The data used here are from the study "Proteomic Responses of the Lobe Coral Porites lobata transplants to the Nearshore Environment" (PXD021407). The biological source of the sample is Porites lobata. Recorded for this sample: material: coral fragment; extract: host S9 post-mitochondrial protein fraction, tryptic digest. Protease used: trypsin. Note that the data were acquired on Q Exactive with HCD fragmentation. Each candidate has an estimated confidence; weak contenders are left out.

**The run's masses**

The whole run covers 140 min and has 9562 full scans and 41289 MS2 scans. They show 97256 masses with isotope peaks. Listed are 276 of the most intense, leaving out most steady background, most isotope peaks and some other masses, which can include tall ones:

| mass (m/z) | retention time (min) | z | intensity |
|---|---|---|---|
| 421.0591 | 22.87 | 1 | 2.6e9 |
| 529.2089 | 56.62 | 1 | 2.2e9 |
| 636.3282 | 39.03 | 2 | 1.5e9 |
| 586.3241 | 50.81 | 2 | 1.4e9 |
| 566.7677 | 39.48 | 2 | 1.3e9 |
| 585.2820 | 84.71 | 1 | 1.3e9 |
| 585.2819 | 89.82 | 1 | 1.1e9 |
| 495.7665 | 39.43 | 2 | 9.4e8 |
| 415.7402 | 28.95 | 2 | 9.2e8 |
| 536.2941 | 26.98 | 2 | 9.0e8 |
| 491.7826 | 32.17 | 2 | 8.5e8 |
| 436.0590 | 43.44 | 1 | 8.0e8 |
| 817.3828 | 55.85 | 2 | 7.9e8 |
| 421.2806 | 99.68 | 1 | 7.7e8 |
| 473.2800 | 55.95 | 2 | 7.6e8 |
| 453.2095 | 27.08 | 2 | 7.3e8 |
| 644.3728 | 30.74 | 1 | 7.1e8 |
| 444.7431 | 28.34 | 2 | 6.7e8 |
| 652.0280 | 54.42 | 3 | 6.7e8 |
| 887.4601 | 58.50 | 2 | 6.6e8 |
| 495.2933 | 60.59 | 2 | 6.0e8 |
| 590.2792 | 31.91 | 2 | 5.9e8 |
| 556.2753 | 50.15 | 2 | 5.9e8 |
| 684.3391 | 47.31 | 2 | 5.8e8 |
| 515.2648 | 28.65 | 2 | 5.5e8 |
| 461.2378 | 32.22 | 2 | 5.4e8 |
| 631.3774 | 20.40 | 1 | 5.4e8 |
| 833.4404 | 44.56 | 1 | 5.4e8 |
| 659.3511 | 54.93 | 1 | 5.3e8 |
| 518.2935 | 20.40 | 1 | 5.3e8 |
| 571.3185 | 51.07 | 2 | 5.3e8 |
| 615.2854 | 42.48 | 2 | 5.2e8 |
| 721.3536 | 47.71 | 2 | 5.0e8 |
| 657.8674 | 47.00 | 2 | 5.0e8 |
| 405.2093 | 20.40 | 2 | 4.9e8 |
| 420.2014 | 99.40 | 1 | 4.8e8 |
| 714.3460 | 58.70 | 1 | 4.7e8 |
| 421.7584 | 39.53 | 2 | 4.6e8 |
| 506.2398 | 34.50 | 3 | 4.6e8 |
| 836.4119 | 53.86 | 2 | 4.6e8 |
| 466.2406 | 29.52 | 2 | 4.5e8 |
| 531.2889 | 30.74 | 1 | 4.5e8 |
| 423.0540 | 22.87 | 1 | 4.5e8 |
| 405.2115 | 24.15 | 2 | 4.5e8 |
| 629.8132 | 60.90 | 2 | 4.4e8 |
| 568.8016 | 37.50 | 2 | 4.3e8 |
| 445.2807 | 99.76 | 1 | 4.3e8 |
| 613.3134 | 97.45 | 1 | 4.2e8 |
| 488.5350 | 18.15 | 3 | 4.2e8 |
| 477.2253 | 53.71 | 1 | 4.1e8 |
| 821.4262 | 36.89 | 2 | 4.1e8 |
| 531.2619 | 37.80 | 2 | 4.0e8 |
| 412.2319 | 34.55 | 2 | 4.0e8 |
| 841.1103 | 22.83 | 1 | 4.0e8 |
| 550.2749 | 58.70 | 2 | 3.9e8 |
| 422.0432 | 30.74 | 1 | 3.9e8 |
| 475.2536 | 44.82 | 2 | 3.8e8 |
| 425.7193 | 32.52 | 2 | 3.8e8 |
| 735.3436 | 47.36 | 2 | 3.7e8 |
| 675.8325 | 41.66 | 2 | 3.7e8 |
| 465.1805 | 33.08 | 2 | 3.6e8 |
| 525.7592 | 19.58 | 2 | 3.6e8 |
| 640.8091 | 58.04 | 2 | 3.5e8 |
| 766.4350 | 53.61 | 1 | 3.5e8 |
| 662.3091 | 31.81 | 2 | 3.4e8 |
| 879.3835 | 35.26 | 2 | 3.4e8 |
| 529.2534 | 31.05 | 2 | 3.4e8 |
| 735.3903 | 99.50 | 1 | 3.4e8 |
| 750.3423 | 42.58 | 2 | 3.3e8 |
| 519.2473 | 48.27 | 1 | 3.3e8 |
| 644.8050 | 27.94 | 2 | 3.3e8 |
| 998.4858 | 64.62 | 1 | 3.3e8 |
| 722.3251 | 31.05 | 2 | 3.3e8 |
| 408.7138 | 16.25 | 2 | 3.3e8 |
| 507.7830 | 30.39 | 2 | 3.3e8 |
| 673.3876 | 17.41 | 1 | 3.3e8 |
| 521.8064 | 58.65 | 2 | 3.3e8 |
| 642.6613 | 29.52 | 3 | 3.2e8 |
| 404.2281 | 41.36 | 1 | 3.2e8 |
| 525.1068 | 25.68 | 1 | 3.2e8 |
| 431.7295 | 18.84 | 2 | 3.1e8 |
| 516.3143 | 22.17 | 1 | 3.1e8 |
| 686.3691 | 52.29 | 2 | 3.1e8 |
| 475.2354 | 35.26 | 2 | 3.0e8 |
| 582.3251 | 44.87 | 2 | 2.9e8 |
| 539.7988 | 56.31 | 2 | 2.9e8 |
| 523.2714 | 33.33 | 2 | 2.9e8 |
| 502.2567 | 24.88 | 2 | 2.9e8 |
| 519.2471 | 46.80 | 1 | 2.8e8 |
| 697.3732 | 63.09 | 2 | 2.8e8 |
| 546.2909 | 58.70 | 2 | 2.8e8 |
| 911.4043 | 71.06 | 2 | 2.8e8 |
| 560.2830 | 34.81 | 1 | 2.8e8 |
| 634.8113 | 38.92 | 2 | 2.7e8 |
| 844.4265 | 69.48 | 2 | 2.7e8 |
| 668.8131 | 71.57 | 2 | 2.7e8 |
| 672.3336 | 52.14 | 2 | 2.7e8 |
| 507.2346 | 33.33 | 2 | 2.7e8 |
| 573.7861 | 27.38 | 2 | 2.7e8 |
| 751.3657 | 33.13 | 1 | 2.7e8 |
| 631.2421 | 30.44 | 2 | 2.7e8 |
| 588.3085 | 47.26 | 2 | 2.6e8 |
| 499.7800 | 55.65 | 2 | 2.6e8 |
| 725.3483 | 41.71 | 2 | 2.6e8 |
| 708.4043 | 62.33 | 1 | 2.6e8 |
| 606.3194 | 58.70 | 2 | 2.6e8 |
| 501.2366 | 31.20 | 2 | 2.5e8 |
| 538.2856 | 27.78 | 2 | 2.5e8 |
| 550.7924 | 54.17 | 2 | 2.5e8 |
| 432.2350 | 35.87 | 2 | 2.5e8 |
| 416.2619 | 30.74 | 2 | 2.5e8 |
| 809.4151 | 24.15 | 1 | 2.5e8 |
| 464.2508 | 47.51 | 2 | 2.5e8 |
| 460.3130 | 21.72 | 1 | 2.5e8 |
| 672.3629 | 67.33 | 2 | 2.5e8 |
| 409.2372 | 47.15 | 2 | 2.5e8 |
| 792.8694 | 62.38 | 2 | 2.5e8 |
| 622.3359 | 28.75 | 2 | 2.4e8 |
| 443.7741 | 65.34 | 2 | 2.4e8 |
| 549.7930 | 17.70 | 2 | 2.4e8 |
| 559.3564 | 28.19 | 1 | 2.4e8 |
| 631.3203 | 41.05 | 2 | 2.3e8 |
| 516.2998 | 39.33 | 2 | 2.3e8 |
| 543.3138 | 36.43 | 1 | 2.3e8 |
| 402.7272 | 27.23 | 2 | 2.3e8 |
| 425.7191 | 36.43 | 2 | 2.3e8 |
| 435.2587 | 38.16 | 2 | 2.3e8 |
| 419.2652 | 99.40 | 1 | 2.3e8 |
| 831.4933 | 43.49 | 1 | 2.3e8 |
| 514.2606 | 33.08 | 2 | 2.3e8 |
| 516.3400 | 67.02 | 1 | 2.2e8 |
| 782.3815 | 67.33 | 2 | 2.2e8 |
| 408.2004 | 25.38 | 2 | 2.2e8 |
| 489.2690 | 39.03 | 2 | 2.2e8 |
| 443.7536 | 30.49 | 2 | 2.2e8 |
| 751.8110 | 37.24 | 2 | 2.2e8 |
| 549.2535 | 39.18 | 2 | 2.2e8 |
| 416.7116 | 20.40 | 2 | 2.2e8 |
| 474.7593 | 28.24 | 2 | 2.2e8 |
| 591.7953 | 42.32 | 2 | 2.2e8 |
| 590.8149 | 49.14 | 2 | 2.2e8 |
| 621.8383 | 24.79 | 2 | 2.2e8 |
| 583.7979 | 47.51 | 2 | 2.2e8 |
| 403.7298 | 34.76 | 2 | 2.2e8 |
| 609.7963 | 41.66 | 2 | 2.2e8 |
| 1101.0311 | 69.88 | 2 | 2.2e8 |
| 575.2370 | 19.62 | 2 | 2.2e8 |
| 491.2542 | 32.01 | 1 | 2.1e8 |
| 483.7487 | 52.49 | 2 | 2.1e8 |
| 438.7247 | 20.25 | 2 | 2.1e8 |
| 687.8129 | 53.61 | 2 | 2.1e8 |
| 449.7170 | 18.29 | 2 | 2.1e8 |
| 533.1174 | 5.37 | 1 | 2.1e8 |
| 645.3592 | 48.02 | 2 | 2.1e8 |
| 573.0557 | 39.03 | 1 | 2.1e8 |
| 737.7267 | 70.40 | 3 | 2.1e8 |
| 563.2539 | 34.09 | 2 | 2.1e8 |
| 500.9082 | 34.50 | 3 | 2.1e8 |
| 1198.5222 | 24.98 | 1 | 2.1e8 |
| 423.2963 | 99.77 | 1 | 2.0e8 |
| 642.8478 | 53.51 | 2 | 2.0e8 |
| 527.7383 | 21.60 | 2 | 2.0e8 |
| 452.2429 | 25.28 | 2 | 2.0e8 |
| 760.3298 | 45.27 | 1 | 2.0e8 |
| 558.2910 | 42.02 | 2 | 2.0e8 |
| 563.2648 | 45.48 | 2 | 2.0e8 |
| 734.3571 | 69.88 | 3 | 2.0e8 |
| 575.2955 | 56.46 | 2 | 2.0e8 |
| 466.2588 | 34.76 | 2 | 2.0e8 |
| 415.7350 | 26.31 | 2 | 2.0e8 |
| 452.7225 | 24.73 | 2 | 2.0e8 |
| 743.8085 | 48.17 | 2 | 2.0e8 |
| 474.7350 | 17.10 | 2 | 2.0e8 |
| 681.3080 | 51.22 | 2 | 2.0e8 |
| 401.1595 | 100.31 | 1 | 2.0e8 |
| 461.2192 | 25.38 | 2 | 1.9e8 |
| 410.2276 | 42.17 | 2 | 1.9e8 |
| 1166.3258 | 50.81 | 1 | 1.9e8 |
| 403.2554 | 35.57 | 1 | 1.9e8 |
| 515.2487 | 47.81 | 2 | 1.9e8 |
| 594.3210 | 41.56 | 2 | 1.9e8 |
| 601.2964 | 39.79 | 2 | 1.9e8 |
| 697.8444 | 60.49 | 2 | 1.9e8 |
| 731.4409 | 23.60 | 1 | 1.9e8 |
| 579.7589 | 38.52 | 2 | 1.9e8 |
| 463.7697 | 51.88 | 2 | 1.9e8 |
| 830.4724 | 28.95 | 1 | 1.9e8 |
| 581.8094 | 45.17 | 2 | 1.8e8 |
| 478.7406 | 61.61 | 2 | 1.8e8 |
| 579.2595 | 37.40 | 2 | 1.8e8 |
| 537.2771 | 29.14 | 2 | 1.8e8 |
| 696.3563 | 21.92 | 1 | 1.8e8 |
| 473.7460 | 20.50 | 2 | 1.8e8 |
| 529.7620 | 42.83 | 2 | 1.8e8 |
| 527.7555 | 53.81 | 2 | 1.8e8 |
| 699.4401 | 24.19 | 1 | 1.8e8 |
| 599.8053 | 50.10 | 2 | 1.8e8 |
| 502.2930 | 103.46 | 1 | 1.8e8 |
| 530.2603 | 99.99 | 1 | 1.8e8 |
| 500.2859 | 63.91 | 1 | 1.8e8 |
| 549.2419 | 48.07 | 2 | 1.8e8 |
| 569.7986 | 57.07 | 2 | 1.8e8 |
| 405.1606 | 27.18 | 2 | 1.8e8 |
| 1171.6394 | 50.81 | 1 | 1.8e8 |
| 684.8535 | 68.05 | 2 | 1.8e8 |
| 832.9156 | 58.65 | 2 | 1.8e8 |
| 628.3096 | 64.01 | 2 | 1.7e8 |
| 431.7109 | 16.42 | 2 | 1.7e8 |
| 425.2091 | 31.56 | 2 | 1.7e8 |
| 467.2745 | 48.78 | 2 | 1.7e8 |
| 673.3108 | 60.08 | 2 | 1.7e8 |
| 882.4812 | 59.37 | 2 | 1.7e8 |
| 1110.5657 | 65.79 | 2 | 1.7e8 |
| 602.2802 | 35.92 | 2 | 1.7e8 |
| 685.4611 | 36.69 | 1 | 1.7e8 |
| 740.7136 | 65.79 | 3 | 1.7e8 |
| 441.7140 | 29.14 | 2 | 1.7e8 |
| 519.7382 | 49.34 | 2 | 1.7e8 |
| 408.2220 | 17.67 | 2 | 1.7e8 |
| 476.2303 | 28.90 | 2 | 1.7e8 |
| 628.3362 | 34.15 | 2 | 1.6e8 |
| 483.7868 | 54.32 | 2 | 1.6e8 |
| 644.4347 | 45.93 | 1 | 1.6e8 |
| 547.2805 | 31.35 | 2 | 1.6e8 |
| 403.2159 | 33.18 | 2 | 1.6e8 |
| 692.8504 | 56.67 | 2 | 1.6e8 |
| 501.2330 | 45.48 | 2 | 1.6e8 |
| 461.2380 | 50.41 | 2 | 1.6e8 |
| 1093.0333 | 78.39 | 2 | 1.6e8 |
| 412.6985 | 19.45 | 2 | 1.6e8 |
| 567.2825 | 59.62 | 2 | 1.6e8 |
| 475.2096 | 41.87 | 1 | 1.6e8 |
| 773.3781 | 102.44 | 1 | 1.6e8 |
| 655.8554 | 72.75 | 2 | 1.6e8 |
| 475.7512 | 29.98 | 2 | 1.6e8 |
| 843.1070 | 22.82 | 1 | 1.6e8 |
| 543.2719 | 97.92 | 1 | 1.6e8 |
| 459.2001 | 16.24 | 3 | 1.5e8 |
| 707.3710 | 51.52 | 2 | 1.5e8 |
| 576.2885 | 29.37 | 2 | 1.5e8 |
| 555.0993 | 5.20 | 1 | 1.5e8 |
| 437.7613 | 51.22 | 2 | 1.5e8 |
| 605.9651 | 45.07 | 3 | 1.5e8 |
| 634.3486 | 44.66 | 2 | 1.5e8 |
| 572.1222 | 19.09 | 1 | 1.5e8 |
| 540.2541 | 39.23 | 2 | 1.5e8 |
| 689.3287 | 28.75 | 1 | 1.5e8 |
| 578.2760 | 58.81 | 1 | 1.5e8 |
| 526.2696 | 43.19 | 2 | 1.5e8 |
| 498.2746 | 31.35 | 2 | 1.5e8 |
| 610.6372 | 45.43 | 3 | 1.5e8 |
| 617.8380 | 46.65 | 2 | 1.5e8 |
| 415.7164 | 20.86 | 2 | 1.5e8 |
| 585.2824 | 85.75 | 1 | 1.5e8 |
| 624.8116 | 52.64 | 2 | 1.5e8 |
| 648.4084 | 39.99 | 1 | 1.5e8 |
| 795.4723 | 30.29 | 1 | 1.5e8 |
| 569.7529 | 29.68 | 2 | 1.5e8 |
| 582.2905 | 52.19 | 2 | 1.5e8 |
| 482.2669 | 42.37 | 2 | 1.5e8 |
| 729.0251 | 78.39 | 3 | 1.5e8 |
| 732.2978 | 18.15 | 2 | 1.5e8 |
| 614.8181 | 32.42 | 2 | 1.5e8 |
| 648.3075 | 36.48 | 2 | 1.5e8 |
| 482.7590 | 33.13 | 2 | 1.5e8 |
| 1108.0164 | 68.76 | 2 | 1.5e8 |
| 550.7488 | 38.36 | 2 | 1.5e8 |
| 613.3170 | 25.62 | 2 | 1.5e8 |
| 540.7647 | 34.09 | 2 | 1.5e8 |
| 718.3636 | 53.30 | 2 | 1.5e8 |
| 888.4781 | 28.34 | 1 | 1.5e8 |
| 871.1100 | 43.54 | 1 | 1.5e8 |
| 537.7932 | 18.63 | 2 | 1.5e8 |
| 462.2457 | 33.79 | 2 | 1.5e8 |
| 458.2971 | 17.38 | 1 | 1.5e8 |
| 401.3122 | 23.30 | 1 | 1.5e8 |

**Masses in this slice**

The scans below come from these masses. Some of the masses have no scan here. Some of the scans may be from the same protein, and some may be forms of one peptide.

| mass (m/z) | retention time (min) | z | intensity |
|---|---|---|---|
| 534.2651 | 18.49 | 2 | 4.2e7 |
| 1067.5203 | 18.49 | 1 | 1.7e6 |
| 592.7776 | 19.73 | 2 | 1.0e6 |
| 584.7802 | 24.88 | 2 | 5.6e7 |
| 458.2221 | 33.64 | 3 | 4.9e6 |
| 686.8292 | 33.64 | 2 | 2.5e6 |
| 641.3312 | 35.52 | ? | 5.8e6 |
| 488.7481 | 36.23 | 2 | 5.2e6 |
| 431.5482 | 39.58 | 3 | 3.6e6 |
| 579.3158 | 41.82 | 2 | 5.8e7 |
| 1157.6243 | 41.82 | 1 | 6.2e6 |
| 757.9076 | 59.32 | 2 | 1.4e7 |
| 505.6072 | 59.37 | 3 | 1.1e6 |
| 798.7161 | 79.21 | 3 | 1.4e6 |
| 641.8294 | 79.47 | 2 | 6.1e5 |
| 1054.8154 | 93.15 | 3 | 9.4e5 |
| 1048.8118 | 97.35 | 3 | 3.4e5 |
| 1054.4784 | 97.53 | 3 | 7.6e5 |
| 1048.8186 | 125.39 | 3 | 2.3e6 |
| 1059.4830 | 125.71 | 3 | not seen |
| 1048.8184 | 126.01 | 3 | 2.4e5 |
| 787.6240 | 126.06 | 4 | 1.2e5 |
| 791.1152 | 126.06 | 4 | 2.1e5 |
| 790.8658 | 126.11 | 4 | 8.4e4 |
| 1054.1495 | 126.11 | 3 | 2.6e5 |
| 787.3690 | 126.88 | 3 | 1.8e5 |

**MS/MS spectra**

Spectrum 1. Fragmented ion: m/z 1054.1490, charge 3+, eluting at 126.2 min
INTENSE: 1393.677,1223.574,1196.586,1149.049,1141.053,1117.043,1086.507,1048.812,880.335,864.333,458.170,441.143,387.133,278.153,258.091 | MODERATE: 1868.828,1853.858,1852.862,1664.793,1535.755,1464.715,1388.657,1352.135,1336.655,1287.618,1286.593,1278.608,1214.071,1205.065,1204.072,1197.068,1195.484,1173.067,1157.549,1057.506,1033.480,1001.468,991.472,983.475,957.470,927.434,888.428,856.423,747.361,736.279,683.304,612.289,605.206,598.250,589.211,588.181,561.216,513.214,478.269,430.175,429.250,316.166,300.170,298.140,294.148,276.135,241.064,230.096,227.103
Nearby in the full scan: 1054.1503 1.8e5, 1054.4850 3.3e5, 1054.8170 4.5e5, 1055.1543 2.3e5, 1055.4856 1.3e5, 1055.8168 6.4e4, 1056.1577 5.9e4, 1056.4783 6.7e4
Annotation: {"387.133": "b3", "458.170": "b4", "1141.053": "y21 2+", "1223.574": "y10", "1393.677": "y12", "258.091": "b2", "278.153": "y2", "880.335": "b7", "1086.507": "y9", "1464.715": "y13", "1535.755": "y14", "1278.608": "y23 2+", "316.166": "int PAF", "298.140": "int PEA", "1853.858": "y17 iso1", "612.289": "y10 2+", "1352.135": "y24 2+", "276.135": "int FQ", "429.250": "int PAFL", "1852.862": "y17", "605.206": "b5", "1664.793": "y15", "1195.484": "b10", "957.470": "y8", "478.269": "y4", "227.103": "int PE", "430.175": "a4", "856.423": "y7", "230.096": "a2", "983.475": "y18 2+", "1336.655": "y11"}
Potential peptides:
1. C(+57.02)PEAM(+15.99)FQPAFLGMEAAGIHETTYNSIMK (98%)

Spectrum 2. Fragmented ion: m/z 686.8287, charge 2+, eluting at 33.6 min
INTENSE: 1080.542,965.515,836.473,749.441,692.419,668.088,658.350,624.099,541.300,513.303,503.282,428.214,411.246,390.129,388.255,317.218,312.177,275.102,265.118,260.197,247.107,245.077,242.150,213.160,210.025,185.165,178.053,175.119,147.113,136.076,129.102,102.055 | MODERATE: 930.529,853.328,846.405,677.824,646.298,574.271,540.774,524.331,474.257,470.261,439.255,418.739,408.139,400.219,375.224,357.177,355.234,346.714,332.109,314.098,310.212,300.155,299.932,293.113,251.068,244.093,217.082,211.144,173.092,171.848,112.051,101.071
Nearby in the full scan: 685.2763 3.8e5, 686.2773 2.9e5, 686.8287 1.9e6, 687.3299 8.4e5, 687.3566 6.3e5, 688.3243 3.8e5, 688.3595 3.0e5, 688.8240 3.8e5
Annotation: {"836.473": "y8", "265.118": "a2", "749.441": "y7", "411.246": "y3", "175.119": "y1", "692.419": "y6", "245.077": "int DE", "312.177": "y2", "1080.542": "y10", "390.129": "b3-H2O", "275.102": "b2-H2O", "136.076": "imm Y", "185.165": "int IV-CO", "102.055": "a1", "965.515": "y9", "213.160": "int IV", "677.824": "precursor-H2O 2+", "332.109": "int DES", "524.331": "y4", "346.714": "y6 2+", "217.082": "int ES", "375.224": "y7 2+", "474.257": "y9-H2O 2+", "408.139": "b3", "540.774": "y10 2+", "314.098": "int DES-H2O", "418.739": "y8 2+", "293.113": "b2"}
Potential peptides:
1. EYDESGPAIVHR (99%)

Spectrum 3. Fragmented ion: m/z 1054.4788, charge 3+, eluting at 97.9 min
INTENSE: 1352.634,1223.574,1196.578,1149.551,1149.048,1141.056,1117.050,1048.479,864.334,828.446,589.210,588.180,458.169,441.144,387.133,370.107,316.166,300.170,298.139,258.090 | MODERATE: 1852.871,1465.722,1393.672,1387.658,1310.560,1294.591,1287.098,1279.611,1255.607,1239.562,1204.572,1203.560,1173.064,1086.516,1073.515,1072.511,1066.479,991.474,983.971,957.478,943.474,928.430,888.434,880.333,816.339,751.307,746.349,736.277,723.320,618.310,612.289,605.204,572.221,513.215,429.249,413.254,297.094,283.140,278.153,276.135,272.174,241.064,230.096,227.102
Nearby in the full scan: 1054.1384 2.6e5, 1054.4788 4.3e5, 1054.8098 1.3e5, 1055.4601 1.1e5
Annotation: {"1149.551": "y21 2+ iso1", "387.133": "b3", "1223.574": "y10", "458.169": "b4", "1149.048": "y21 2+", "1048.479": "precursor-NH3 3+", "298.139": "int PEA", "1117.050": "y21-CH4SO 2+", "589.210": "b5", "864.334": "b7", "258.090": "b2", "316.166": "int PAF", "278.153": "y2", "1204.572": "y22-NH3 2+", "1393.672": "y12", "736.277": "b6", "612.289": "y10 2+", "230.096": "a2", "429.249": "int PAFL", "957.478": "y8", "1086.516": "y9", "1387.658": "y25 2+", "991.474": "y18 2+"}
Potential peptides:
1. C(+57.02)PEAMFQPAFLGM(+15.99)EAAGIHETTYNSIMK picked at isotope +1 (75%)
2. C(+57.02)PEAMFQP(+15.99)AFLGMEAAGIHETTYNSIMK picked at isotope +1 (10%)
The doubt is over which residue is modified.

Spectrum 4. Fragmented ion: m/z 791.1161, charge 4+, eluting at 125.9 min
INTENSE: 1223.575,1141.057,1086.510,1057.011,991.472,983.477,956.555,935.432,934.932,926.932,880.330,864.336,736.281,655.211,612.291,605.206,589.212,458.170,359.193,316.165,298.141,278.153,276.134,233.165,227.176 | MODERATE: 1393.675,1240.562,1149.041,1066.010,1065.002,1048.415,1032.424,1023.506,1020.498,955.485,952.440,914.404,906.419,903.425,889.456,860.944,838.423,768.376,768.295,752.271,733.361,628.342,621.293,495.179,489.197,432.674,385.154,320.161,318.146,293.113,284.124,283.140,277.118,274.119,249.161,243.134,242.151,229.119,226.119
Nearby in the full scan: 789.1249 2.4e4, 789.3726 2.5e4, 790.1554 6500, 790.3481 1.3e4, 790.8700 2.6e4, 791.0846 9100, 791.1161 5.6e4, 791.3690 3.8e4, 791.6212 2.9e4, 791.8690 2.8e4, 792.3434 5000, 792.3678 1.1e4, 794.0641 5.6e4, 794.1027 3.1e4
Annotation: {"935.432": "y17 2+ iso1", "864.336": "b7", "589.212": "b5", "736.281": "b6", "298.141": "int PEA", "1223.575": "y10", "278.153": "y2", "1086.510": "y9", "316.165": "int PAF", "991.472": "y18 2+", "612.291": "y10 2+", "458.170": "b4", "934.932": "y17 2+", "318.146": "int LGM(+15.99)", "242.151": "int AGI", "1032.424": "b9", "1149.041": "y21 2+", "1065.002": "y19 2+", "1393.675": "y12", "768.376": "y14 2+", "838.423": "y7-H2O", "906.419": "y16 2+"}
Potential peptides:
1. C(+57.02)PEAMFQPAFLGM(+15.99)EAAGIHETTYNSIMK picked at isotope +1 (45%)
2. C(+57.02)PEAM(+15.99)FQPAFLGMEAAGIHETTYNSIMK picked at isotope +1 (20%)
3. C(+57.02)PEAMFQP(+15.99)AFLGMEAAGIHETTYNSIMK picked at isotope +1 (20%)
The doubt is over which residue is modified.

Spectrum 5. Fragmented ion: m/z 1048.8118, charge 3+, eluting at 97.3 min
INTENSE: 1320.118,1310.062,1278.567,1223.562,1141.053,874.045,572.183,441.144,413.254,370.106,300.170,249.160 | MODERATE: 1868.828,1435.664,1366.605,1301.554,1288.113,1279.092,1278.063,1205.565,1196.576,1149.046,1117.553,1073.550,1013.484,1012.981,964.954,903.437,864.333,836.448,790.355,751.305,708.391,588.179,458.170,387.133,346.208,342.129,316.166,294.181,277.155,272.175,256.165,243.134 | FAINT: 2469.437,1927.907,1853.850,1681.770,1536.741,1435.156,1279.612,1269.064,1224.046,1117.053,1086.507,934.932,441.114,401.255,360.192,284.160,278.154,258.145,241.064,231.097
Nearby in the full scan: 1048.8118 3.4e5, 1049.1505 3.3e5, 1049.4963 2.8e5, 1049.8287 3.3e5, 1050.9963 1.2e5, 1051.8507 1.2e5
Compared with scan 1, this peptide measures about 16.01 Da lighter. The peaks in common include that scan's b3, b4, y2, y9, y10 and y21 2+. Shifted by that mass: scan 1's b7 to 864.333.
Annotation: {"1141.053": "y21 2+", "1223.562": "y10", "458.170": "b4", "1435.664": "y26-NH3 2+", "387.133": "b3", "864.333": "b7", "1205.565": "y10-H2O", "1196.576": "y22-NH3 2+", "1086.507": "y9", "278.154": "y2", "1435.156": "y26-H2O 2+"}
Potential peptides:
1. C(+57.02)PEAMFQPAFLGMEAAGIHETTYNSIMK (60%)

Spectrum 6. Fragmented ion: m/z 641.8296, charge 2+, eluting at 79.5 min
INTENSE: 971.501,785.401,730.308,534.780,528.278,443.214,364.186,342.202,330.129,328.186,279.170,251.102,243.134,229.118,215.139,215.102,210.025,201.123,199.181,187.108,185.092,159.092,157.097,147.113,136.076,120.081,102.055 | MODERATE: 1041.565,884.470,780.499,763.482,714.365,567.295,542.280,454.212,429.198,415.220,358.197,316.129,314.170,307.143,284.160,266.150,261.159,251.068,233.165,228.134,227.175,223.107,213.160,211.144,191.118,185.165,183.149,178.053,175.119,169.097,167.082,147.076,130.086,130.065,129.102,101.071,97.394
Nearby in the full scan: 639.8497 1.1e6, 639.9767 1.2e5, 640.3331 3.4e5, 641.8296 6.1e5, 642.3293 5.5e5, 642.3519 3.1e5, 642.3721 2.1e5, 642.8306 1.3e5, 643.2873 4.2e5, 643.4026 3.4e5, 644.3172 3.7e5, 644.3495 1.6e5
Annotation: {"120.081": "imm F", "187.108": "a2", "534.780": "y9 2+", "147.113": "y1", "215.102": "b2", "785.401": "y6", "971.501": "y8", "129.102": "y1-H2O", "714.365": "y5", "884.470": "y7", "307.143": "y2", "284.160": "a3", "454.212": "y3", "130.086": "y1-NH3", "567.295": "y4"}
Potential peptides:
1. DVPSVAFLFC(+57.02)K (99%)

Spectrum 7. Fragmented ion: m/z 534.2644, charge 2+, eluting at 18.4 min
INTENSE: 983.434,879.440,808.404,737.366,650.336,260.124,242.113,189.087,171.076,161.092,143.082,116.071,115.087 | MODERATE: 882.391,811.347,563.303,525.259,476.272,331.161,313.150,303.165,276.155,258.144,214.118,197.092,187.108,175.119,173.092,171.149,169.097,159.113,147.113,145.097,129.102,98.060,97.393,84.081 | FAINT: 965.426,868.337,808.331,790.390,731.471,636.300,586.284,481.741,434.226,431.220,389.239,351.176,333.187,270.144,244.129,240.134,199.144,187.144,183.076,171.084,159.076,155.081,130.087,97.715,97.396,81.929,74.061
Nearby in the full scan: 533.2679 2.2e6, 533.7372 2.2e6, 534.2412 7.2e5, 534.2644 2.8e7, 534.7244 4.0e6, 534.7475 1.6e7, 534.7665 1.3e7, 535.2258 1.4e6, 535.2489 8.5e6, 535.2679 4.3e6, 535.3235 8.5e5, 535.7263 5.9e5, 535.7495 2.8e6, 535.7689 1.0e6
Annotation: {"161.092": "a2", "171.076": "b2-H2O", "242.113": "b3-H2O", "737.366": "y7", "189.087": "b2", "879.440": "y9", "143.082": "int AA", "808.404": "y8", "260.124": "b3", "650.336": "y6", "115.087": "int AA-CO", "129.102": "y1-H2O", "563.303": "y5", "147.113": "y1", "525.259": "precursor-H2O 2+", "331.161": "b4", "145.097": "int TA-CO", "276.155": "y2", "173.092": "int TA", "84.081": "imm K-NH3", "476.272": "y4", "313.150": "b4-H2O", "258.144": "y2-H2O", "303.165": "a4", "431.220": "y9-H2O 2+", "389.239": "y3", "244.129": "int TAA", "790.390": "y8-H2O", "159.076": "int AS", "130.087": "y1-NH3", "155.081": "int TA-H2O", "481.741": "y10-H2O 2+", "74.061": "imm T"}
Potential peptides:
1. STAASSSSLEK (99%)

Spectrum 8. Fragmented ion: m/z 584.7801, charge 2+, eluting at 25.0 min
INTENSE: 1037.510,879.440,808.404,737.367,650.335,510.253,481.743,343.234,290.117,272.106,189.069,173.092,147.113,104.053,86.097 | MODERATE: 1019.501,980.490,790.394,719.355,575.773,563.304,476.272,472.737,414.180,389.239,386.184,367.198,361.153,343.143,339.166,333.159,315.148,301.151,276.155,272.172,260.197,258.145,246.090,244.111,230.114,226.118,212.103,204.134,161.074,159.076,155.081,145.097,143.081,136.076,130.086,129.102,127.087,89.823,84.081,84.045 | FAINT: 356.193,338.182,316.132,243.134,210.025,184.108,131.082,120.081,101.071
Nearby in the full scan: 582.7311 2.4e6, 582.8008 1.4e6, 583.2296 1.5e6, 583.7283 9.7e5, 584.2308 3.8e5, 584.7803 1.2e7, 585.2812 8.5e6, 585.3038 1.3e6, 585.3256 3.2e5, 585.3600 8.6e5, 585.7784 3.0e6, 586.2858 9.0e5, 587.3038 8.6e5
Annotation: {"808.404": "y8", "104.053": "imm M", "737.367": "y7", "879.440": "y9", "189.069": "b2", "290.117": "b3", "147.113": "y1", "272.106": "b3-H2O", "481.743": "y10-H2O 2+", "1037.510": "y11", "650.335": "y6", "510.253": "y11-H2O 2+", "86.097": "imm L/I", "173.092": "int TA", "343.143": "b4-H2O", "129.102": "y1-H2O", "155.081": "int TA-H2O", "276.155": "y2", "145.097": "int TA-CO", "84.045": "imm E-H2O", "212.103": "int GTA-H2O", "563.304": "y5", "414.180": "b5-H2O", "130.086": "y1-NH3", "161.074": "a2", "980.490": "y10", "575.773": "precursor-H2O 2+", "159.076": "int GT", "258.145": "y2-H2O", "476.272": "y4", "301.151": "int GTAA", "389.239": "y3", "84.081": "imm K-NH3", "790.394": "y8-H2O", "1019.501": "y11-H2O", "230.114": "int GTA", "361.153": "b4", "143.081": "int AA", "333.159": "a4", "719.355": "y7-H2O", "243.134": "int LE", "131.082": "int GT-CO"}
Potential peptides:
1. MGTAASSSSLEK (99%)

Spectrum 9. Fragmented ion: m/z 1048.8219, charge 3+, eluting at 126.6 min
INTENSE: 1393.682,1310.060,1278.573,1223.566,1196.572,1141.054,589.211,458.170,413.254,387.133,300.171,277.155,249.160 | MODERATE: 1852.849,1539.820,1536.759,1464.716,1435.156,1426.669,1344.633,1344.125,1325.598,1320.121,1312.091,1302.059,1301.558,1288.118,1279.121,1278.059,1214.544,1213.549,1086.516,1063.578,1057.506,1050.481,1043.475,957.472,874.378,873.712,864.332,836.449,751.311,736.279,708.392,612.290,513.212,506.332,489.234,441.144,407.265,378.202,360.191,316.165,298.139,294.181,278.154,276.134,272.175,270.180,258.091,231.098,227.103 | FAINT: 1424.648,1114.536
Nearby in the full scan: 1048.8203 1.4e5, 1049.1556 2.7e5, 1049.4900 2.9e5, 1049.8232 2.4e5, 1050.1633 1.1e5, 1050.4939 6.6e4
Against scan 1, this peptide measures about 15.98 Da lighter. Shared peaks include scan 1's y8, y9, y10, y10 2+, y12, y13, y17 and y21 2+. Shifted by that mass, divided by the ion's charge: that scan's b5 to 589.211, y24 2+ to 1344.125.
Annotation: {"1141.054": "y21 2+", "387.133": "b3", "458.170": "b4", "1223.566": "y10", "1196.572": "y22-NH3 2+", "589.211": "b5", "1393.682": "y12", "316.165": "int PAF", "864.332": "b7", "278.154": "y2", "1852.849": "y17", "258.091": "b2", "957.472": "y8", "1344.633": "y24 2+ iso1", "612.290": "y10 2+", "298.139": "int PEA", "1086.516": "y9", "736.279": "b6", "1464.716": "y13", "1344.125": "y24 2+"}
Potential peptides:
1. C(+57.02)PEAMFQPAFLGMEAAGIHETTYNSIMK (80%)
2. C(+57.02)PEAMFQPSFLGVESAGIHETTYNSIMK (10%)
More than one peptide fits the precursor and some of the fragments.

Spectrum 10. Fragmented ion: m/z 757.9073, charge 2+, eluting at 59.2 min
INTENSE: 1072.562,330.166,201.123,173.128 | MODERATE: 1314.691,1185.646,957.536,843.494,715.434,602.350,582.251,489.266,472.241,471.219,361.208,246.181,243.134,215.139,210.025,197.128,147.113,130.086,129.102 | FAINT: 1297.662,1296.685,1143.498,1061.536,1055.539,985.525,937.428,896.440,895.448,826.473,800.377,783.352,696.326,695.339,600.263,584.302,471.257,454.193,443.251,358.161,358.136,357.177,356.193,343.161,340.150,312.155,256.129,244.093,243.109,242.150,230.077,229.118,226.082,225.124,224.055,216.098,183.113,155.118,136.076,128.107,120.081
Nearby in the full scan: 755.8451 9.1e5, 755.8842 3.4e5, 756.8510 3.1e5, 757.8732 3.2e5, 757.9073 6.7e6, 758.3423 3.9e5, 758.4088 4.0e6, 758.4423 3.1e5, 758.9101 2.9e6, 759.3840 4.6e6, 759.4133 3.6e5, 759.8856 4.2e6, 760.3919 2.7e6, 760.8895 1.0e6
Annotation: {"173.128": "a2", "201.123": "b2", "330.166": "b3", "1072.562": "y9", "489.266": "y4", "1314.691": "y11", "602.350": "y5", "147.113": "y1", "246.181": "y2", "1185.646": "y10", "215.139": "int EI-CO", "715.434": "y6", "361.208": "y3", "957.536": "y8", "129.102": "y1-H2O", "130.086": "y1-NH3", "243.134": "int EI", "472.241": "y4-NH3", "471.219": "int IDNQ", "843.494": "y7", "471.257": "y4-H2O", "340.150": "int EID-H2O", "229.118": "int VE", "312.155": "b3-H2O", "358.161": "int EID", "225.124": "int EI-H2O", "358.136": "int DNQ", "183.113": "b2-H2O", "1296.685": "y11-H2O", "826.473": "y7-NH3", "243.109": "int NQ", "343.161": "int IDN", "357.177": "int IQD", "242.150": "int QL", "244.093": "int QD", "230.077": "int DN", "1297.662": "y11-NH3", "356.193": "int NQL", "800.377": "b7", "783.352": "b7-NH3", "1055.539": "y9-NH3", "216.098": "int QD-CO", "896.440": "b8-NH3", "443.251": "b4", "895.448": "b8-H2O"}
Potential peptides:
1. TVEIDNQLIQDVK (99%)

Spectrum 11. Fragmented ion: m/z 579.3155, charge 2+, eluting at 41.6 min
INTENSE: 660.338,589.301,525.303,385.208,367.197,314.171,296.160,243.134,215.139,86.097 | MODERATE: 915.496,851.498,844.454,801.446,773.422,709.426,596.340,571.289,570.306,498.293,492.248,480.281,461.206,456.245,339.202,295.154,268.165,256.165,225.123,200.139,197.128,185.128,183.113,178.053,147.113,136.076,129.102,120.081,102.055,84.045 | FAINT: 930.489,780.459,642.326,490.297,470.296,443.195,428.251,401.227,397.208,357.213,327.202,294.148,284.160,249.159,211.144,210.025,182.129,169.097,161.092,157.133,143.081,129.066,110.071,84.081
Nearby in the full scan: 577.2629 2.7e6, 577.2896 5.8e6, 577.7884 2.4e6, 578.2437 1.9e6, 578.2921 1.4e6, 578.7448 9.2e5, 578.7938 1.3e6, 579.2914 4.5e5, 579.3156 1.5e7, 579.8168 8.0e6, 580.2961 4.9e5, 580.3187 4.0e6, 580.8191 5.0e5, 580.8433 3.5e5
Annotation: {"589.301": "y5", "215.139": "a2", "296.160": "b3-H2O", "367.197": "b4-H2O", "86.097": "imm L/I", "660.338": "y6", "525.303": "y5-CH4SO", "385.208": "b4", "243.134": "b2", "314.171": "b3", "256.165": "int IAA", "596.340": "y6-CH4SO", "915.496": "y9", "773.422": "y7", "851.498": "y9-CH4SO", "102.055": "a1", "185.128": "int IA", "480.281": "b5-H2O", "225.123": "b2-H2O", "295.154": "y5 2+", "492.248": "y4", "844.454": "y8", "571.289": "y5-H2O", "570.306": "precursor-H2O 2+", "147.113": "y1", "129.102": "y1-H2O", "84.045": "imm E-H2O", "498.293": "b5", "709.426": "y7-CH4SO", "157.133": "int IA-CO", "642.326": "y6-H2O", "428.251": "y4-CH4SO", "443.195": "int PPTM(+15.99)", "327.202": "int AALA", "294.148": "y2", "84.081": "imm K-NH3", "470.296": "a5", "169.097": "int AP", "357.213": "a4", "143.081": "int AA", "780.459": "y8-CH4SO"}
Potential peptides:
1. EIAALAPPTM(+15.99)K (99%)

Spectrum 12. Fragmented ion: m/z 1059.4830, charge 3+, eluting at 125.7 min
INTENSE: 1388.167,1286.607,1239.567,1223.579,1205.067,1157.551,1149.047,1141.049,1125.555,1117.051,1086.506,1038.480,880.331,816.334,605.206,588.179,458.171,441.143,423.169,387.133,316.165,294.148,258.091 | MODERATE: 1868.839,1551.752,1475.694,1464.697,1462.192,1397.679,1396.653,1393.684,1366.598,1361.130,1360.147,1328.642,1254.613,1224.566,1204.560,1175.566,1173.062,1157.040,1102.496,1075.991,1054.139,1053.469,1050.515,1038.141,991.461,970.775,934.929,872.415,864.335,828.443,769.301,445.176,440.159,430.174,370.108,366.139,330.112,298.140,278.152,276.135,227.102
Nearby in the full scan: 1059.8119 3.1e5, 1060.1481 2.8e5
Annotation: -
Potential peptides: none found

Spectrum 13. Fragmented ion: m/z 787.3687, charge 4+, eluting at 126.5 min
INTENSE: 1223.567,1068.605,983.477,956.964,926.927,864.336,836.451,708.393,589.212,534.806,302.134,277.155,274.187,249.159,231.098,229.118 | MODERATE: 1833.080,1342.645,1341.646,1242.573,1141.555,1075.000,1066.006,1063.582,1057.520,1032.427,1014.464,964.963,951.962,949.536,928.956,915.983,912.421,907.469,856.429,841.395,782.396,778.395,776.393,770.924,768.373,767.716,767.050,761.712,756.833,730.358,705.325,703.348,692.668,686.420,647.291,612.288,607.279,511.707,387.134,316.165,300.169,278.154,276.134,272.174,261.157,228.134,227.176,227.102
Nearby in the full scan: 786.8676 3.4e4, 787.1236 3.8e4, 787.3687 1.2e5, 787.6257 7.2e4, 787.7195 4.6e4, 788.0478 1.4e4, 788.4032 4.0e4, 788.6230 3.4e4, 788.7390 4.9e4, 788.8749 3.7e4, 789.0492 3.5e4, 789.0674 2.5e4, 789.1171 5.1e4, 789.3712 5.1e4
Annotation: {"864.336": "b7", "926.927": "y17 2+", "589.212": "b5", "983.477": "y18 2+", "1223.567": "y10", "316.165": "int PAF", "1032.427": "b9", "278.154": "y2", "856.429": "y7", "612.288": "y10 2+", "387.134": "b3", "768.373": "y14 2+"}
Potential peptides:
1. C(+57.02)PEAMFQPAFLGMEAAGIHETTYNSIMK picked at isotope +2 (90%)

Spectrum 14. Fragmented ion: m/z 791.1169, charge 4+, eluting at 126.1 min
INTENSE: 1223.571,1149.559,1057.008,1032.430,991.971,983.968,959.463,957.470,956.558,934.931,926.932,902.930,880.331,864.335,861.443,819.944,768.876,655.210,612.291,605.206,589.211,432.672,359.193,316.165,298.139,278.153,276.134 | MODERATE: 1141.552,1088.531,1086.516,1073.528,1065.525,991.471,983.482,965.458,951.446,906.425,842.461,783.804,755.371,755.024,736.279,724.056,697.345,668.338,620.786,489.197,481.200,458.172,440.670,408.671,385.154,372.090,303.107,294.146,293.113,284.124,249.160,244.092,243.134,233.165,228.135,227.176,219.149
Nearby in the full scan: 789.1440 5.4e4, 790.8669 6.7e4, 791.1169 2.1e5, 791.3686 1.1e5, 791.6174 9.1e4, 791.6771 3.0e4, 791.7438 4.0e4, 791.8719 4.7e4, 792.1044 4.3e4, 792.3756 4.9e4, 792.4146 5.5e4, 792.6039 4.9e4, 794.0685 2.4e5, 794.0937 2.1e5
Annotation: {"934.931": "y17 2+", "864.335": "b7", "902.930": "y17-CH4SO 2+", "1032.430": "b9", "612.291": "y10 2+", "278.153": "y2", "316.165": "int PAF", "1223.571": "y10", "589.211": "b5", "298.139": "int PEA", "991.971": "y18 2+ iso1", "957.470": "y8", "1086.516": "y9", "906.425": "y16 2+", "697.345": "y12 2+", "736.279": "b6", "458.172": "b4", "991.471": "y18 2+", "755.371": "y6"}
Potential peptides:
1. C(+57.02)PEAMFQPAFLGM(+15.99)EAAGIHETTYNSIMK picked at isotope +1 (90%)
2. C(+57.02)PEAMFQP(+15.99)AFLGMEAAGIHETTYNSIMK picked at isotope +1 (5%)
The doubt is over which residue is modified.

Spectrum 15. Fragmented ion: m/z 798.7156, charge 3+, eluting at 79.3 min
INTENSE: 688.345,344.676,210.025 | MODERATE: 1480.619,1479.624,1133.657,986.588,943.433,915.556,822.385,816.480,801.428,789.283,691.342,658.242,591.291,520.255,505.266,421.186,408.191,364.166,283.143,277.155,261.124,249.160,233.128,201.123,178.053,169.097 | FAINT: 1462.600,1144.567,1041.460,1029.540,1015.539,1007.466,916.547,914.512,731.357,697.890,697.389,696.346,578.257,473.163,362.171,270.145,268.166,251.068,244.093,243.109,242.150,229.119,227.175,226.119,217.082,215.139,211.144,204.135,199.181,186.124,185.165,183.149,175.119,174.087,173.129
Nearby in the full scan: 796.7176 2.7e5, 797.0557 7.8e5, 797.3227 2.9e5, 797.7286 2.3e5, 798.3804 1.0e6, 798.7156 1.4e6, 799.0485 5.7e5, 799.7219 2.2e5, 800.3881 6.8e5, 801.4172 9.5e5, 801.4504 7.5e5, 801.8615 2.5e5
Annotation: {"688.345": "y7", "344.676": "y7 2+", "249.160": "a2", "421.186": "y4", "277.155": "b2", "520.255": "y5", "801.428": "y8", "591.291": "y6", "201.123": "int ID-CO", "169.097": "int PA", "1480.619": "b12 iso1", "1479.624": "b12", "822.385": "b6", "691.342": "b5", "505.266": "b4", "364.166": "y3", "183.149": "int IP-CO", "1144.567": "y11", "204.135": "y2", "473.163": "int NQDD", "243.109": "int QN", "199.181": "int II-CO", "1029.540": "y10", "227.175": "int II", "1462.600": "b12-NH3", "244.093": "int QD", "1007.466": "b8", "211.144": "int IP", "229.119": "int ID", "914.512": "y9", "268.166": "int PAV", "186.124": "y2-H2O"}
Potential peptides:
1. YIIDWMGQNQDDIIPAVGC(+57.02)GK picked at isotope +1 (99%)

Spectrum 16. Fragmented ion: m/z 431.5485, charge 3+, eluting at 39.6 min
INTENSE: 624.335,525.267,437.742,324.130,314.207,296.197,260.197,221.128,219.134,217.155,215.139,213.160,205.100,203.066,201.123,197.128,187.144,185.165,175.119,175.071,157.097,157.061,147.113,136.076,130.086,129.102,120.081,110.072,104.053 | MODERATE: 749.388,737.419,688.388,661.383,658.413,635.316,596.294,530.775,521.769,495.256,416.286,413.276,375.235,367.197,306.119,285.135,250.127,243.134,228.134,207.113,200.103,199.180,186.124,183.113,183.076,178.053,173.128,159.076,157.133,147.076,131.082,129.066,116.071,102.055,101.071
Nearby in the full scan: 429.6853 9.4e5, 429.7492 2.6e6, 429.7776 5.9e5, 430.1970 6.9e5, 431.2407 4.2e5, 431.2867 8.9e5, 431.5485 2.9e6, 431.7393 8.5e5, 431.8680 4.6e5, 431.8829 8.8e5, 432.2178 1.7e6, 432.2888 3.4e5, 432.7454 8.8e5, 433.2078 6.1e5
Annotation: {"129.102": "y1-H2O", "147.113": "y1", "136.076": "imm Y", "205.100": "a2", "624.335": "y6", "110.072": "imm H", "324.130": "int ADH", "437.742": "y8 2+", "130.086": "y1-NH3", "525.267": "y5", "104.053": "imm M", "530.775": "y10 2+", "737.419": "y7", "147.076": "y2-NH3 2+", "596.294": "y11 2+", "521.769": "y10-H2O 2+", "367.197": "y3", "495.256": "y9 2+"}
Potential peptides:
1. TMADHIVSAGYK (99%)

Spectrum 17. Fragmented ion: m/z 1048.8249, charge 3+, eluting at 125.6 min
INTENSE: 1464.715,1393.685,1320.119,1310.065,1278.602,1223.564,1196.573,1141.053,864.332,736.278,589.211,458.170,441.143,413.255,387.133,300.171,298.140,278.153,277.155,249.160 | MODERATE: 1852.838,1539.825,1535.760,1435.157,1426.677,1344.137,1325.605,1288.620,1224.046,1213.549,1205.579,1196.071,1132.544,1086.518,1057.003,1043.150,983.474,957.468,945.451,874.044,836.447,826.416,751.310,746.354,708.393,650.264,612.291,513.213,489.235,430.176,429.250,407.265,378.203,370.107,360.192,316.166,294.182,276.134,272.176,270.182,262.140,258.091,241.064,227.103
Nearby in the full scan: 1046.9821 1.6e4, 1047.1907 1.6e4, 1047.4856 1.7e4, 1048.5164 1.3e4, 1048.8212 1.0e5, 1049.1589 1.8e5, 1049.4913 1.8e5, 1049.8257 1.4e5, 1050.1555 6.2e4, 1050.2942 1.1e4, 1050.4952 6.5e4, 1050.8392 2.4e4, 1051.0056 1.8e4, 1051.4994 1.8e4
Compared with scan 1, this peptide measures about 15.97 Da lighter. Recurring here: scan 1's y10 2+, y12, y13, y14, y17, y18 2+, y21 2+ and y23 2+. Shifted by that mass, divided by the ion's charge: that scan's y24 2+ to 1344.137.
Annotation: {"1141.053": "y21 2+", "387.133": "b3", "1223.564": "y10", "458.170": "b4", "1196.573": "y22-NH3 2+", "589.211": "b5", "1278.602": "y23 2+", "1393.685": "y12", "864.332": "b7", "1464.715": "y13", "298.140": "int PEA", "278.153": "y2", "736.278": "b6", "316.166": "int PAF", "1852.838": "y17", "258.091": "b2", "1086.518": "y9", "1535.760": "y14", "1344.137": "y24 2+", "1043.150": "precursor-NH3 3+", "957.468": "y8", "429.250": "int PAFL", "612.291": "y10 2+", "1132.544": "y21-NH3 2+", "983.474": "y18 2+", "1196.071": "y22-H2O 2+", "1435.157": "y26-H2O 2+", "227.103": "int PE", "1057.003": "y19 2+", "276.134": "int FQ", "430.176": "a4"}
Potential peptides:
1. C(+57.02)PEAMFQPAFLGMEAAGIHETTYNSIMK (90%)

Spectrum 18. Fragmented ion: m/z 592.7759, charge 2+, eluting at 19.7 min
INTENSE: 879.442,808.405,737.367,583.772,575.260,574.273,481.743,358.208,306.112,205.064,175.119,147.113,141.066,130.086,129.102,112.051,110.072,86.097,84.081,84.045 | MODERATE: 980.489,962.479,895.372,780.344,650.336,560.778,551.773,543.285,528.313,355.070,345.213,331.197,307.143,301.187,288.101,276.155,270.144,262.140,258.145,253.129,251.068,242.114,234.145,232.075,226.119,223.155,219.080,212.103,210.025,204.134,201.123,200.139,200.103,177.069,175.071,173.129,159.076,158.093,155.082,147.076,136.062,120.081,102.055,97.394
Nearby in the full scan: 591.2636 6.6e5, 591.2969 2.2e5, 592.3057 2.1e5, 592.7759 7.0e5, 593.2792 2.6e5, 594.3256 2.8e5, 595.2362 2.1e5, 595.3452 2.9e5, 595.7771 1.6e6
Compared with scan 8, this peptide measures about 15.99 Da heavier. The peaks in common include that scan's y1, y2, y6, y7, y8, y9 and y10. Moved by the same mass: scan 8's b2 to 205.064, b3 to 306.112.
Annotation: {"205.064": "b2", "86.097": "imm L/I", "147.113": "y1", "737.367": "y7", "129.102": "y1-H2O", "879.442": "y9", "808.405": "y8", "141.066": "b2-CH4SO", "84.081": "imm K-NH3", "583.772": "precursor-H2O 2+", "481.743": "y10-H2O 2+", "306.112": "b3", "84.045": "imm E-H2O", "130.086": "y1-NH3", "560.778": "precursor-CH4SO 2+", "173.129": "int SL-CO", "288.101": "b3-H2O", "650.336": "y6", "201.123": "int SL", "177.069": "a2", "175.071": "int SS", "276.155": "y2", "258.145": "y2-H2O", "147.076": "int SS-CO", "980.489": "y10", "242.114": "b3-CH4SO", "102.055": "imm E", "962.479": "y10-H2O", "159.076": "int GT"}
Potential peptides:
1. M(+15.99)GTAASSSSLEK (99%)

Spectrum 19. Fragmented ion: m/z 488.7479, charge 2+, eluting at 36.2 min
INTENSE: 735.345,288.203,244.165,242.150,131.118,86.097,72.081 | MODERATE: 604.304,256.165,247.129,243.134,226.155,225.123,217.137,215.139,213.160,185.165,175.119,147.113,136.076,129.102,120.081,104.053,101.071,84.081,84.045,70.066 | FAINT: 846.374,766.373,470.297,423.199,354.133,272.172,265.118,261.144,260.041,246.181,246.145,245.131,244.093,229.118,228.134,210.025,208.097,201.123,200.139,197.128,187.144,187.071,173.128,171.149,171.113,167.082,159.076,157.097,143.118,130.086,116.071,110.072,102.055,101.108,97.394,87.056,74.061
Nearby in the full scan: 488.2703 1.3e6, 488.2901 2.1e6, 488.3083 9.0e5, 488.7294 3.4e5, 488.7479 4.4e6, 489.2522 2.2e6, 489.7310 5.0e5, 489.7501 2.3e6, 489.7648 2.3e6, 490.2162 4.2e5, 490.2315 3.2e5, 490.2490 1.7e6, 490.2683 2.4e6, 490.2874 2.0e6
Annotation: {"86.097": "imm L/I", "735.345": "y6", "242.150": "b2", "288.203": "y2", "225.123": "b2-NH3", "604.304": "y5", "175.119": "y1", "84.045": "imm Q-NH3", "104.053": "imm M", "101.071": "imm Q", "423.199": "y7-H2O 2+", "87.056": "imm N", "846.374": "y7-NH3"}
Potential peptides:
1. LQMSNDLR (90%)

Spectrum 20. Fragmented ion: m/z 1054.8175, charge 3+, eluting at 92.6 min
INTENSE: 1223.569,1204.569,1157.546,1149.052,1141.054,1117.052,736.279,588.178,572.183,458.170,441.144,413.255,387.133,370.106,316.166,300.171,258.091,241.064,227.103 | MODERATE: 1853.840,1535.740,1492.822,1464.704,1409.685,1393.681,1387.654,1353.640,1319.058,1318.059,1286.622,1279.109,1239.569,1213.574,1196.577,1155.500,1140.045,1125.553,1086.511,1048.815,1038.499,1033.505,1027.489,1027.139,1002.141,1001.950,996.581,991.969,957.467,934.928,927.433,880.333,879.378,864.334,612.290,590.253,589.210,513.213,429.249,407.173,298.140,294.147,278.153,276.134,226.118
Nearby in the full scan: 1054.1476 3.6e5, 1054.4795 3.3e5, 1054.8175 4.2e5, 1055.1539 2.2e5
Annotation: {"1149.052": "y21 2+", "387.133": "b3", "458.170": "b4", "1223.569": "y10", "1204.569": "y22-NH3 2+", "1117.052": "y21-CH4SO 2+", "316.166": "int PAF", "736.279": "b6", "258.091": "b2", "612.290": "y10 2+", "864.334": "b7", "934.928": "y17 2+", "429.249": "int PAFL", "278.153": "y2", "589.210": "b5", "1086.511": "y9", "1286.622": "y23 2+", "298.140": "int PEA", "1393.681": "y12", "1535.740": "y14", "1464.704": "y13", "1140.045": "y21-H2O 2+", "957.467": "y8", "1387.654": "y25 2+", "407.173": "int MFQ"}
Potential peptides:
1. C(+57.02)PEAMFQPAFLGM(+15.99)EAAGIHETTYNSIMK picked at isotope +2 (98%)

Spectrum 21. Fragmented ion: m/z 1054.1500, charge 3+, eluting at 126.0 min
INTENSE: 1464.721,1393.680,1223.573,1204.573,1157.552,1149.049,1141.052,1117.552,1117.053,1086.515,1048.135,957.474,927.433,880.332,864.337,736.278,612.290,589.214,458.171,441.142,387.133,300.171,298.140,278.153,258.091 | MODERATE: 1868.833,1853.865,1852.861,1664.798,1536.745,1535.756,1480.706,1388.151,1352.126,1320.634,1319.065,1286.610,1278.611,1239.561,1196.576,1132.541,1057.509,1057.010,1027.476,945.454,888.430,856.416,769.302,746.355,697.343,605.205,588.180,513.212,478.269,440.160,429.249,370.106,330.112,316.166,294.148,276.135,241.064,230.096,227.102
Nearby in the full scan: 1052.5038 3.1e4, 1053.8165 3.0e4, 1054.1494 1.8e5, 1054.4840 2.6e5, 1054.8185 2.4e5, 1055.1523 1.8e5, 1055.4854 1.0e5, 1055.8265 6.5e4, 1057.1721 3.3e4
The same precursor as scan 1 and at about the same time. The peaks in common include that scan's y12, y13, y14, y15, y17, y21 2+, y23 2+ and y24 2+.
Annotation: {"387.133": "b3", "1141.052": "y21 2+", "458.171": "b4", "1223.573": "y10", "278.153": "y2", "612.290": "y10 2+", "258.091": "b2", "1393.680": "y12", "298.140": "int PEA", "1086.515": "y9", "880.332": "b7", "957.474": "y8", "1048.135": "precursor-H2O 3+", "1464.721": "y13", "1278.611": "y23 2+", "316.166": "int PAF", "1196.576": "y22-NH3 2+", "227.102": "int PE", "429.249": "int PAFL", "276.135": "int FQ", "478.269": "y4", "1352.126": "y24 2+", "1853.865": "y17 iso1", "605.205": "b5", "1664.798": "y15", "1057.509": "y19 2+ iso1", "1535.756": "y14", "440.160": "b4-H2O", "1057.010": "y19 2+", "1132.541": "y21-NH3 2+", "1852.861": "y17", "697.343": "y12 2+", "856.416": "y7", "230.096": "a2"}
Potential peptides:
1. C(+57.02)PEAM(+15.99)FQPAFLGMEAAGIHETTYNSIMK (85%)
2. C(+57.02)PEAMFQPAFLGM(+15.99)EAAGIHETTYNSIMK (10%)
The doubt is over which residue is modified.

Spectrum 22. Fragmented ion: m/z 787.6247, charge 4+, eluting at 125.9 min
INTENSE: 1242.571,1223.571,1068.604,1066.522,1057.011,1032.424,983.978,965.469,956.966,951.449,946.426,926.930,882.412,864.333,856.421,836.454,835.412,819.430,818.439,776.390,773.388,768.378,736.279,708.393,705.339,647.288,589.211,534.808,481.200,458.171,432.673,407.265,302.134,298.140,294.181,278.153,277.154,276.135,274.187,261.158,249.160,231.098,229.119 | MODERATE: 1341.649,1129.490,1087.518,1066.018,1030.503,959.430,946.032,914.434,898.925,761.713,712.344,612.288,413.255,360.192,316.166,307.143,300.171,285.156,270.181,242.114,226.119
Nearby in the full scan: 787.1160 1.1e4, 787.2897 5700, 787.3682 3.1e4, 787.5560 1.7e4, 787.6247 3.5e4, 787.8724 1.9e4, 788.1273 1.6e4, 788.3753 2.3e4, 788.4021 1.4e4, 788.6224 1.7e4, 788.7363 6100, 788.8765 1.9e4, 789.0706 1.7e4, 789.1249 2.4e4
Annotation: {"926.930": "y17 2+", "864.333": "b7", "1223.571": "y10", "589.211": "b5", "458.171": "b4", "1057.011": "y19 2+", "856.421": "y7", "736.279": "b6", "278.153": "y2", "768.378": "y14 2+", "1032.424": "b9", "298.140": "int PEA", "612.288": "y10 2+", "316.166": "int PAF"}
Potential peptides:
1. C(+57.02)PEAMFQPAFLGMEAAGIHETTYNSIMK picked at isotope +3 (90%)

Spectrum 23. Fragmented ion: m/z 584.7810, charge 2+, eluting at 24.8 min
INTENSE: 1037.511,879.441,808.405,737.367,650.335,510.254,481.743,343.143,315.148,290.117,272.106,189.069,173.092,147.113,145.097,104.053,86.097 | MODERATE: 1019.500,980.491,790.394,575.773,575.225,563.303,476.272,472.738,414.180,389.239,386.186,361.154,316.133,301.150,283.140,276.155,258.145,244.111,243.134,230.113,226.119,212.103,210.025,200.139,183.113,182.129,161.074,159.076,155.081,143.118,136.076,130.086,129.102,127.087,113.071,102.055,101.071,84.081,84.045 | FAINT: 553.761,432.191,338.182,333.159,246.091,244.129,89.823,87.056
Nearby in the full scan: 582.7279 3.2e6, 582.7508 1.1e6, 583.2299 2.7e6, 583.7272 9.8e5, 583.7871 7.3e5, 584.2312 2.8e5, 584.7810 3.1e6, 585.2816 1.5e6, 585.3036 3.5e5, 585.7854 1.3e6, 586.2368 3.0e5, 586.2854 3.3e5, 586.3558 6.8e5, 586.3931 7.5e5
The same precursor as scan 8 and at about the same time. The peaks in common include scan 8's y4, y5, y6, y7, y8, y9, y10 and y11.
Annotation: {"104.053": "imm M", "808.405": "y8", "737.367": "y7", "879.441": "y9", "189.069": "b2", "290.117": "b3", "272.106": "b3-H2O", "1037.511": "y11", "481.743": "y10-H2O 2+", "147.113": "y1", "650.335": "y6", "510.254": "y11-H2O 2+", "173.092": "int TA", "343.143": "b4-H2O", "145.097": "int TA-CO", "86.097": "imm L/I", "84.045": "imm E-H2O", "155.081": "int TA-H2O", "212.103": "int GTA-H2O", "226.119": "int TAA-H2O", "129.102": "y1-H2O", "276.155": "y2", "563.303": "y5", "159.076": "int GT", "575.773": "precursor-H2O 2+", "258.145": "y2-H2O", "130.086": "y1-NH3", "301.150": "int GTAA", "414.180": "b5-H2O", "84.081": "imm K-NH3", "980.491": "y10", "161.074": "a2", "476.272": "y4", "1019.500": "y11-H2O", "790.394": "y8-H2O", "243.134": "int LE", "361.154": "b4", "389.239": "y3", "230.113": "int GTA", "102.055": "imm E", "244.129": "int TAA", "333.159": "a4", "432.191": "b5"}
Potential peptides:
1. MGTAASSSSLEK (99%)

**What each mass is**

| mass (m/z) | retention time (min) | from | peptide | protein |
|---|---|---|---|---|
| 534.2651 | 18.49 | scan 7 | STAASSSSLEK | a variant or close relative of Actin (A0ABN8MVY4) |
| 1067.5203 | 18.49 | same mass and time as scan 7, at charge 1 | STAASSSSLEK | a variant or close relative of Actin (A0ABN8MVY4) |
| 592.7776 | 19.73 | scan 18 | M(+15.99)GTAASSSSLEK | a variant or close relative of Actin (A0ABN8MVY4) |
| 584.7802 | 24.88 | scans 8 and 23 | MGTAASSSSLEK | a variant or close relative of Actin (A0ABN8MVY4) |
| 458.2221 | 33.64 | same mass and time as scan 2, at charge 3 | EYDESGPAIVHR | a variant or close relative of Actin (A0ABN8MVY4) |
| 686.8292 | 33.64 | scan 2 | EYDESGPAIVHR | a variant or close relative of Actin (A0ABN8MVY4) |
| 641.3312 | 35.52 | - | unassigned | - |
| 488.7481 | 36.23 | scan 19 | LQMSNDLR | Alpha-galactosidase (A0ABN8N3N3) |
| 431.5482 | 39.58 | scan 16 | TMADHIVSAGYK | Alpha-galactosidase (A0ABN8N3N3) |
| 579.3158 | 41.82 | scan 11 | EIAALAPPTM(+15.99)K | a variant or close relative of Actin (A0ABN8MVY4) |
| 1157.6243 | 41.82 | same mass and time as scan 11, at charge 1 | EIAALAPPTM(+15.99)K | a variant or close relative of Actin (A0ABN8MVY4) |
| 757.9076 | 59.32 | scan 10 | TVEIDNQLIQDVK | Uncharacterized protein (A0ABN8MU74) |
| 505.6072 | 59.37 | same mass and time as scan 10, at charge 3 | TVEIDNQLIQDVK | Uncharacterized protein (A0ABN8MU74) |
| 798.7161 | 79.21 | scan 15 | YIIDWMGQNQDDIIPAVGC(+57.02)GK picked at isotope +1 | Alpha-galactosidase (A0ABN8N3N3) |
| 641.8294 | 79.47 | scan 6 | DVPSVAFLFC(+57.02)K | Uncharacterized protein (A0ABN8MU74) |
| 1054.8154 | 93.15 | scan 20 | C(+57.02)PEAMFQPAFLGM(+15.99)EAAGIHETTYNSIMK picked at isotope +2 | a variant or close relative of Actin (A0ABN8MVY4) |
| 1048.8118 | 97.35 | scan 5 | C(+57.02)PEAMFQPAFLGMEAAGIHETTYNSIMK (uncertain) | a variant or close relative of Actin (A0ABN8MVY4), if the peptide is right |
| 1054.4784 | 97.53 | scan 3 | C(+57.02)PEAMFQPAFLGM(+15.99)EAAGIHETTYNSIMK picked at isotope +1 (site uncertain) | a variant or close relative of Actin (A0ABN8MVY4) |
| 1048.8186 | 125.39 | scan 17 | C(+57.02)PEAMFQPAFLGMEAAGIHETTYNSIMK | a variant or close relative of Actin (A0ABN8MVY4) |
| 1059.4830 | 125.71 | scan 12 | unassigned | - |
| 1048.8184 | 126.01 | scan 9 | C(+57.02)PEAMFQPAFLGMEAAGIHETTYNSIMK (uncertain) | a variant or close relative of Actin (A0ABN8MVY4), if the peptide is right |
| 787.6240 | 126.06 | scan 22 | C(+57.02)PEAMFQPAFLGMEAAGIHETTYNSIMK picked at isotope +3 | a variant or close relative of Actin (A0ABN8MVY4) |
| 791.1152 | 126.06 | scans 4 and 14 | C(+57.02)PEAMFQPAFLGM(+15.99)EAAGIHETTYNSIMK picked at isotope +1 (site uncertain) | a variant or close relative of Actin (A0ABN8MVY4) |
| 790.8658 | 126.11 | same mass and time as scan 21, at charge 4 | C(+57.02)PEAM(+15.99)FQPAFLGMEAAGIHETTYNSIMK (site uncertain) | a variant or close relative of Actin (A0ABN8MVY4) |
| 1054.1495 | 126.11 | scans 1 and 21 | C(+57.02)PEAM(+15.99)FQPAFLGMEAAGIHETTYNSIMK | a variant or close relative of Actin (A0ABN8MVY4) |
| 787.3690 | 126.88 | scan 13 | C(+57.02)PEAMFQPAFLGMEAAGIHETTYNSIMK picked at isotope +2 | a variant or close relative of Actin (A0ABN8MVY4) |

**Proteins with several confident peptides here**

- Scans 1, 2, 3, 4, 7, 8, 11, 13, 14, 17, 18, 20, 21, 22 and 23: 5 peptides of Actin (PLOB_00035837, A0ABN8MVY4) or of its close relatives. Scans 5 and 9 may belong here too.
- Scans 6 and 10: 2 peptides of Uncharacterized protein (PLOB_00030783, A0ABN8MU74). These scans cover residues 102-112 and 138-150 of its 286 residues.
- Scans 15, 16 and 19: 3 peptides of Alpha-galactosidase (PLOB_00000877, A0ABN8N3N3). These scans cover residues 64-75, 234-254 and 287-294 of its 409 residues.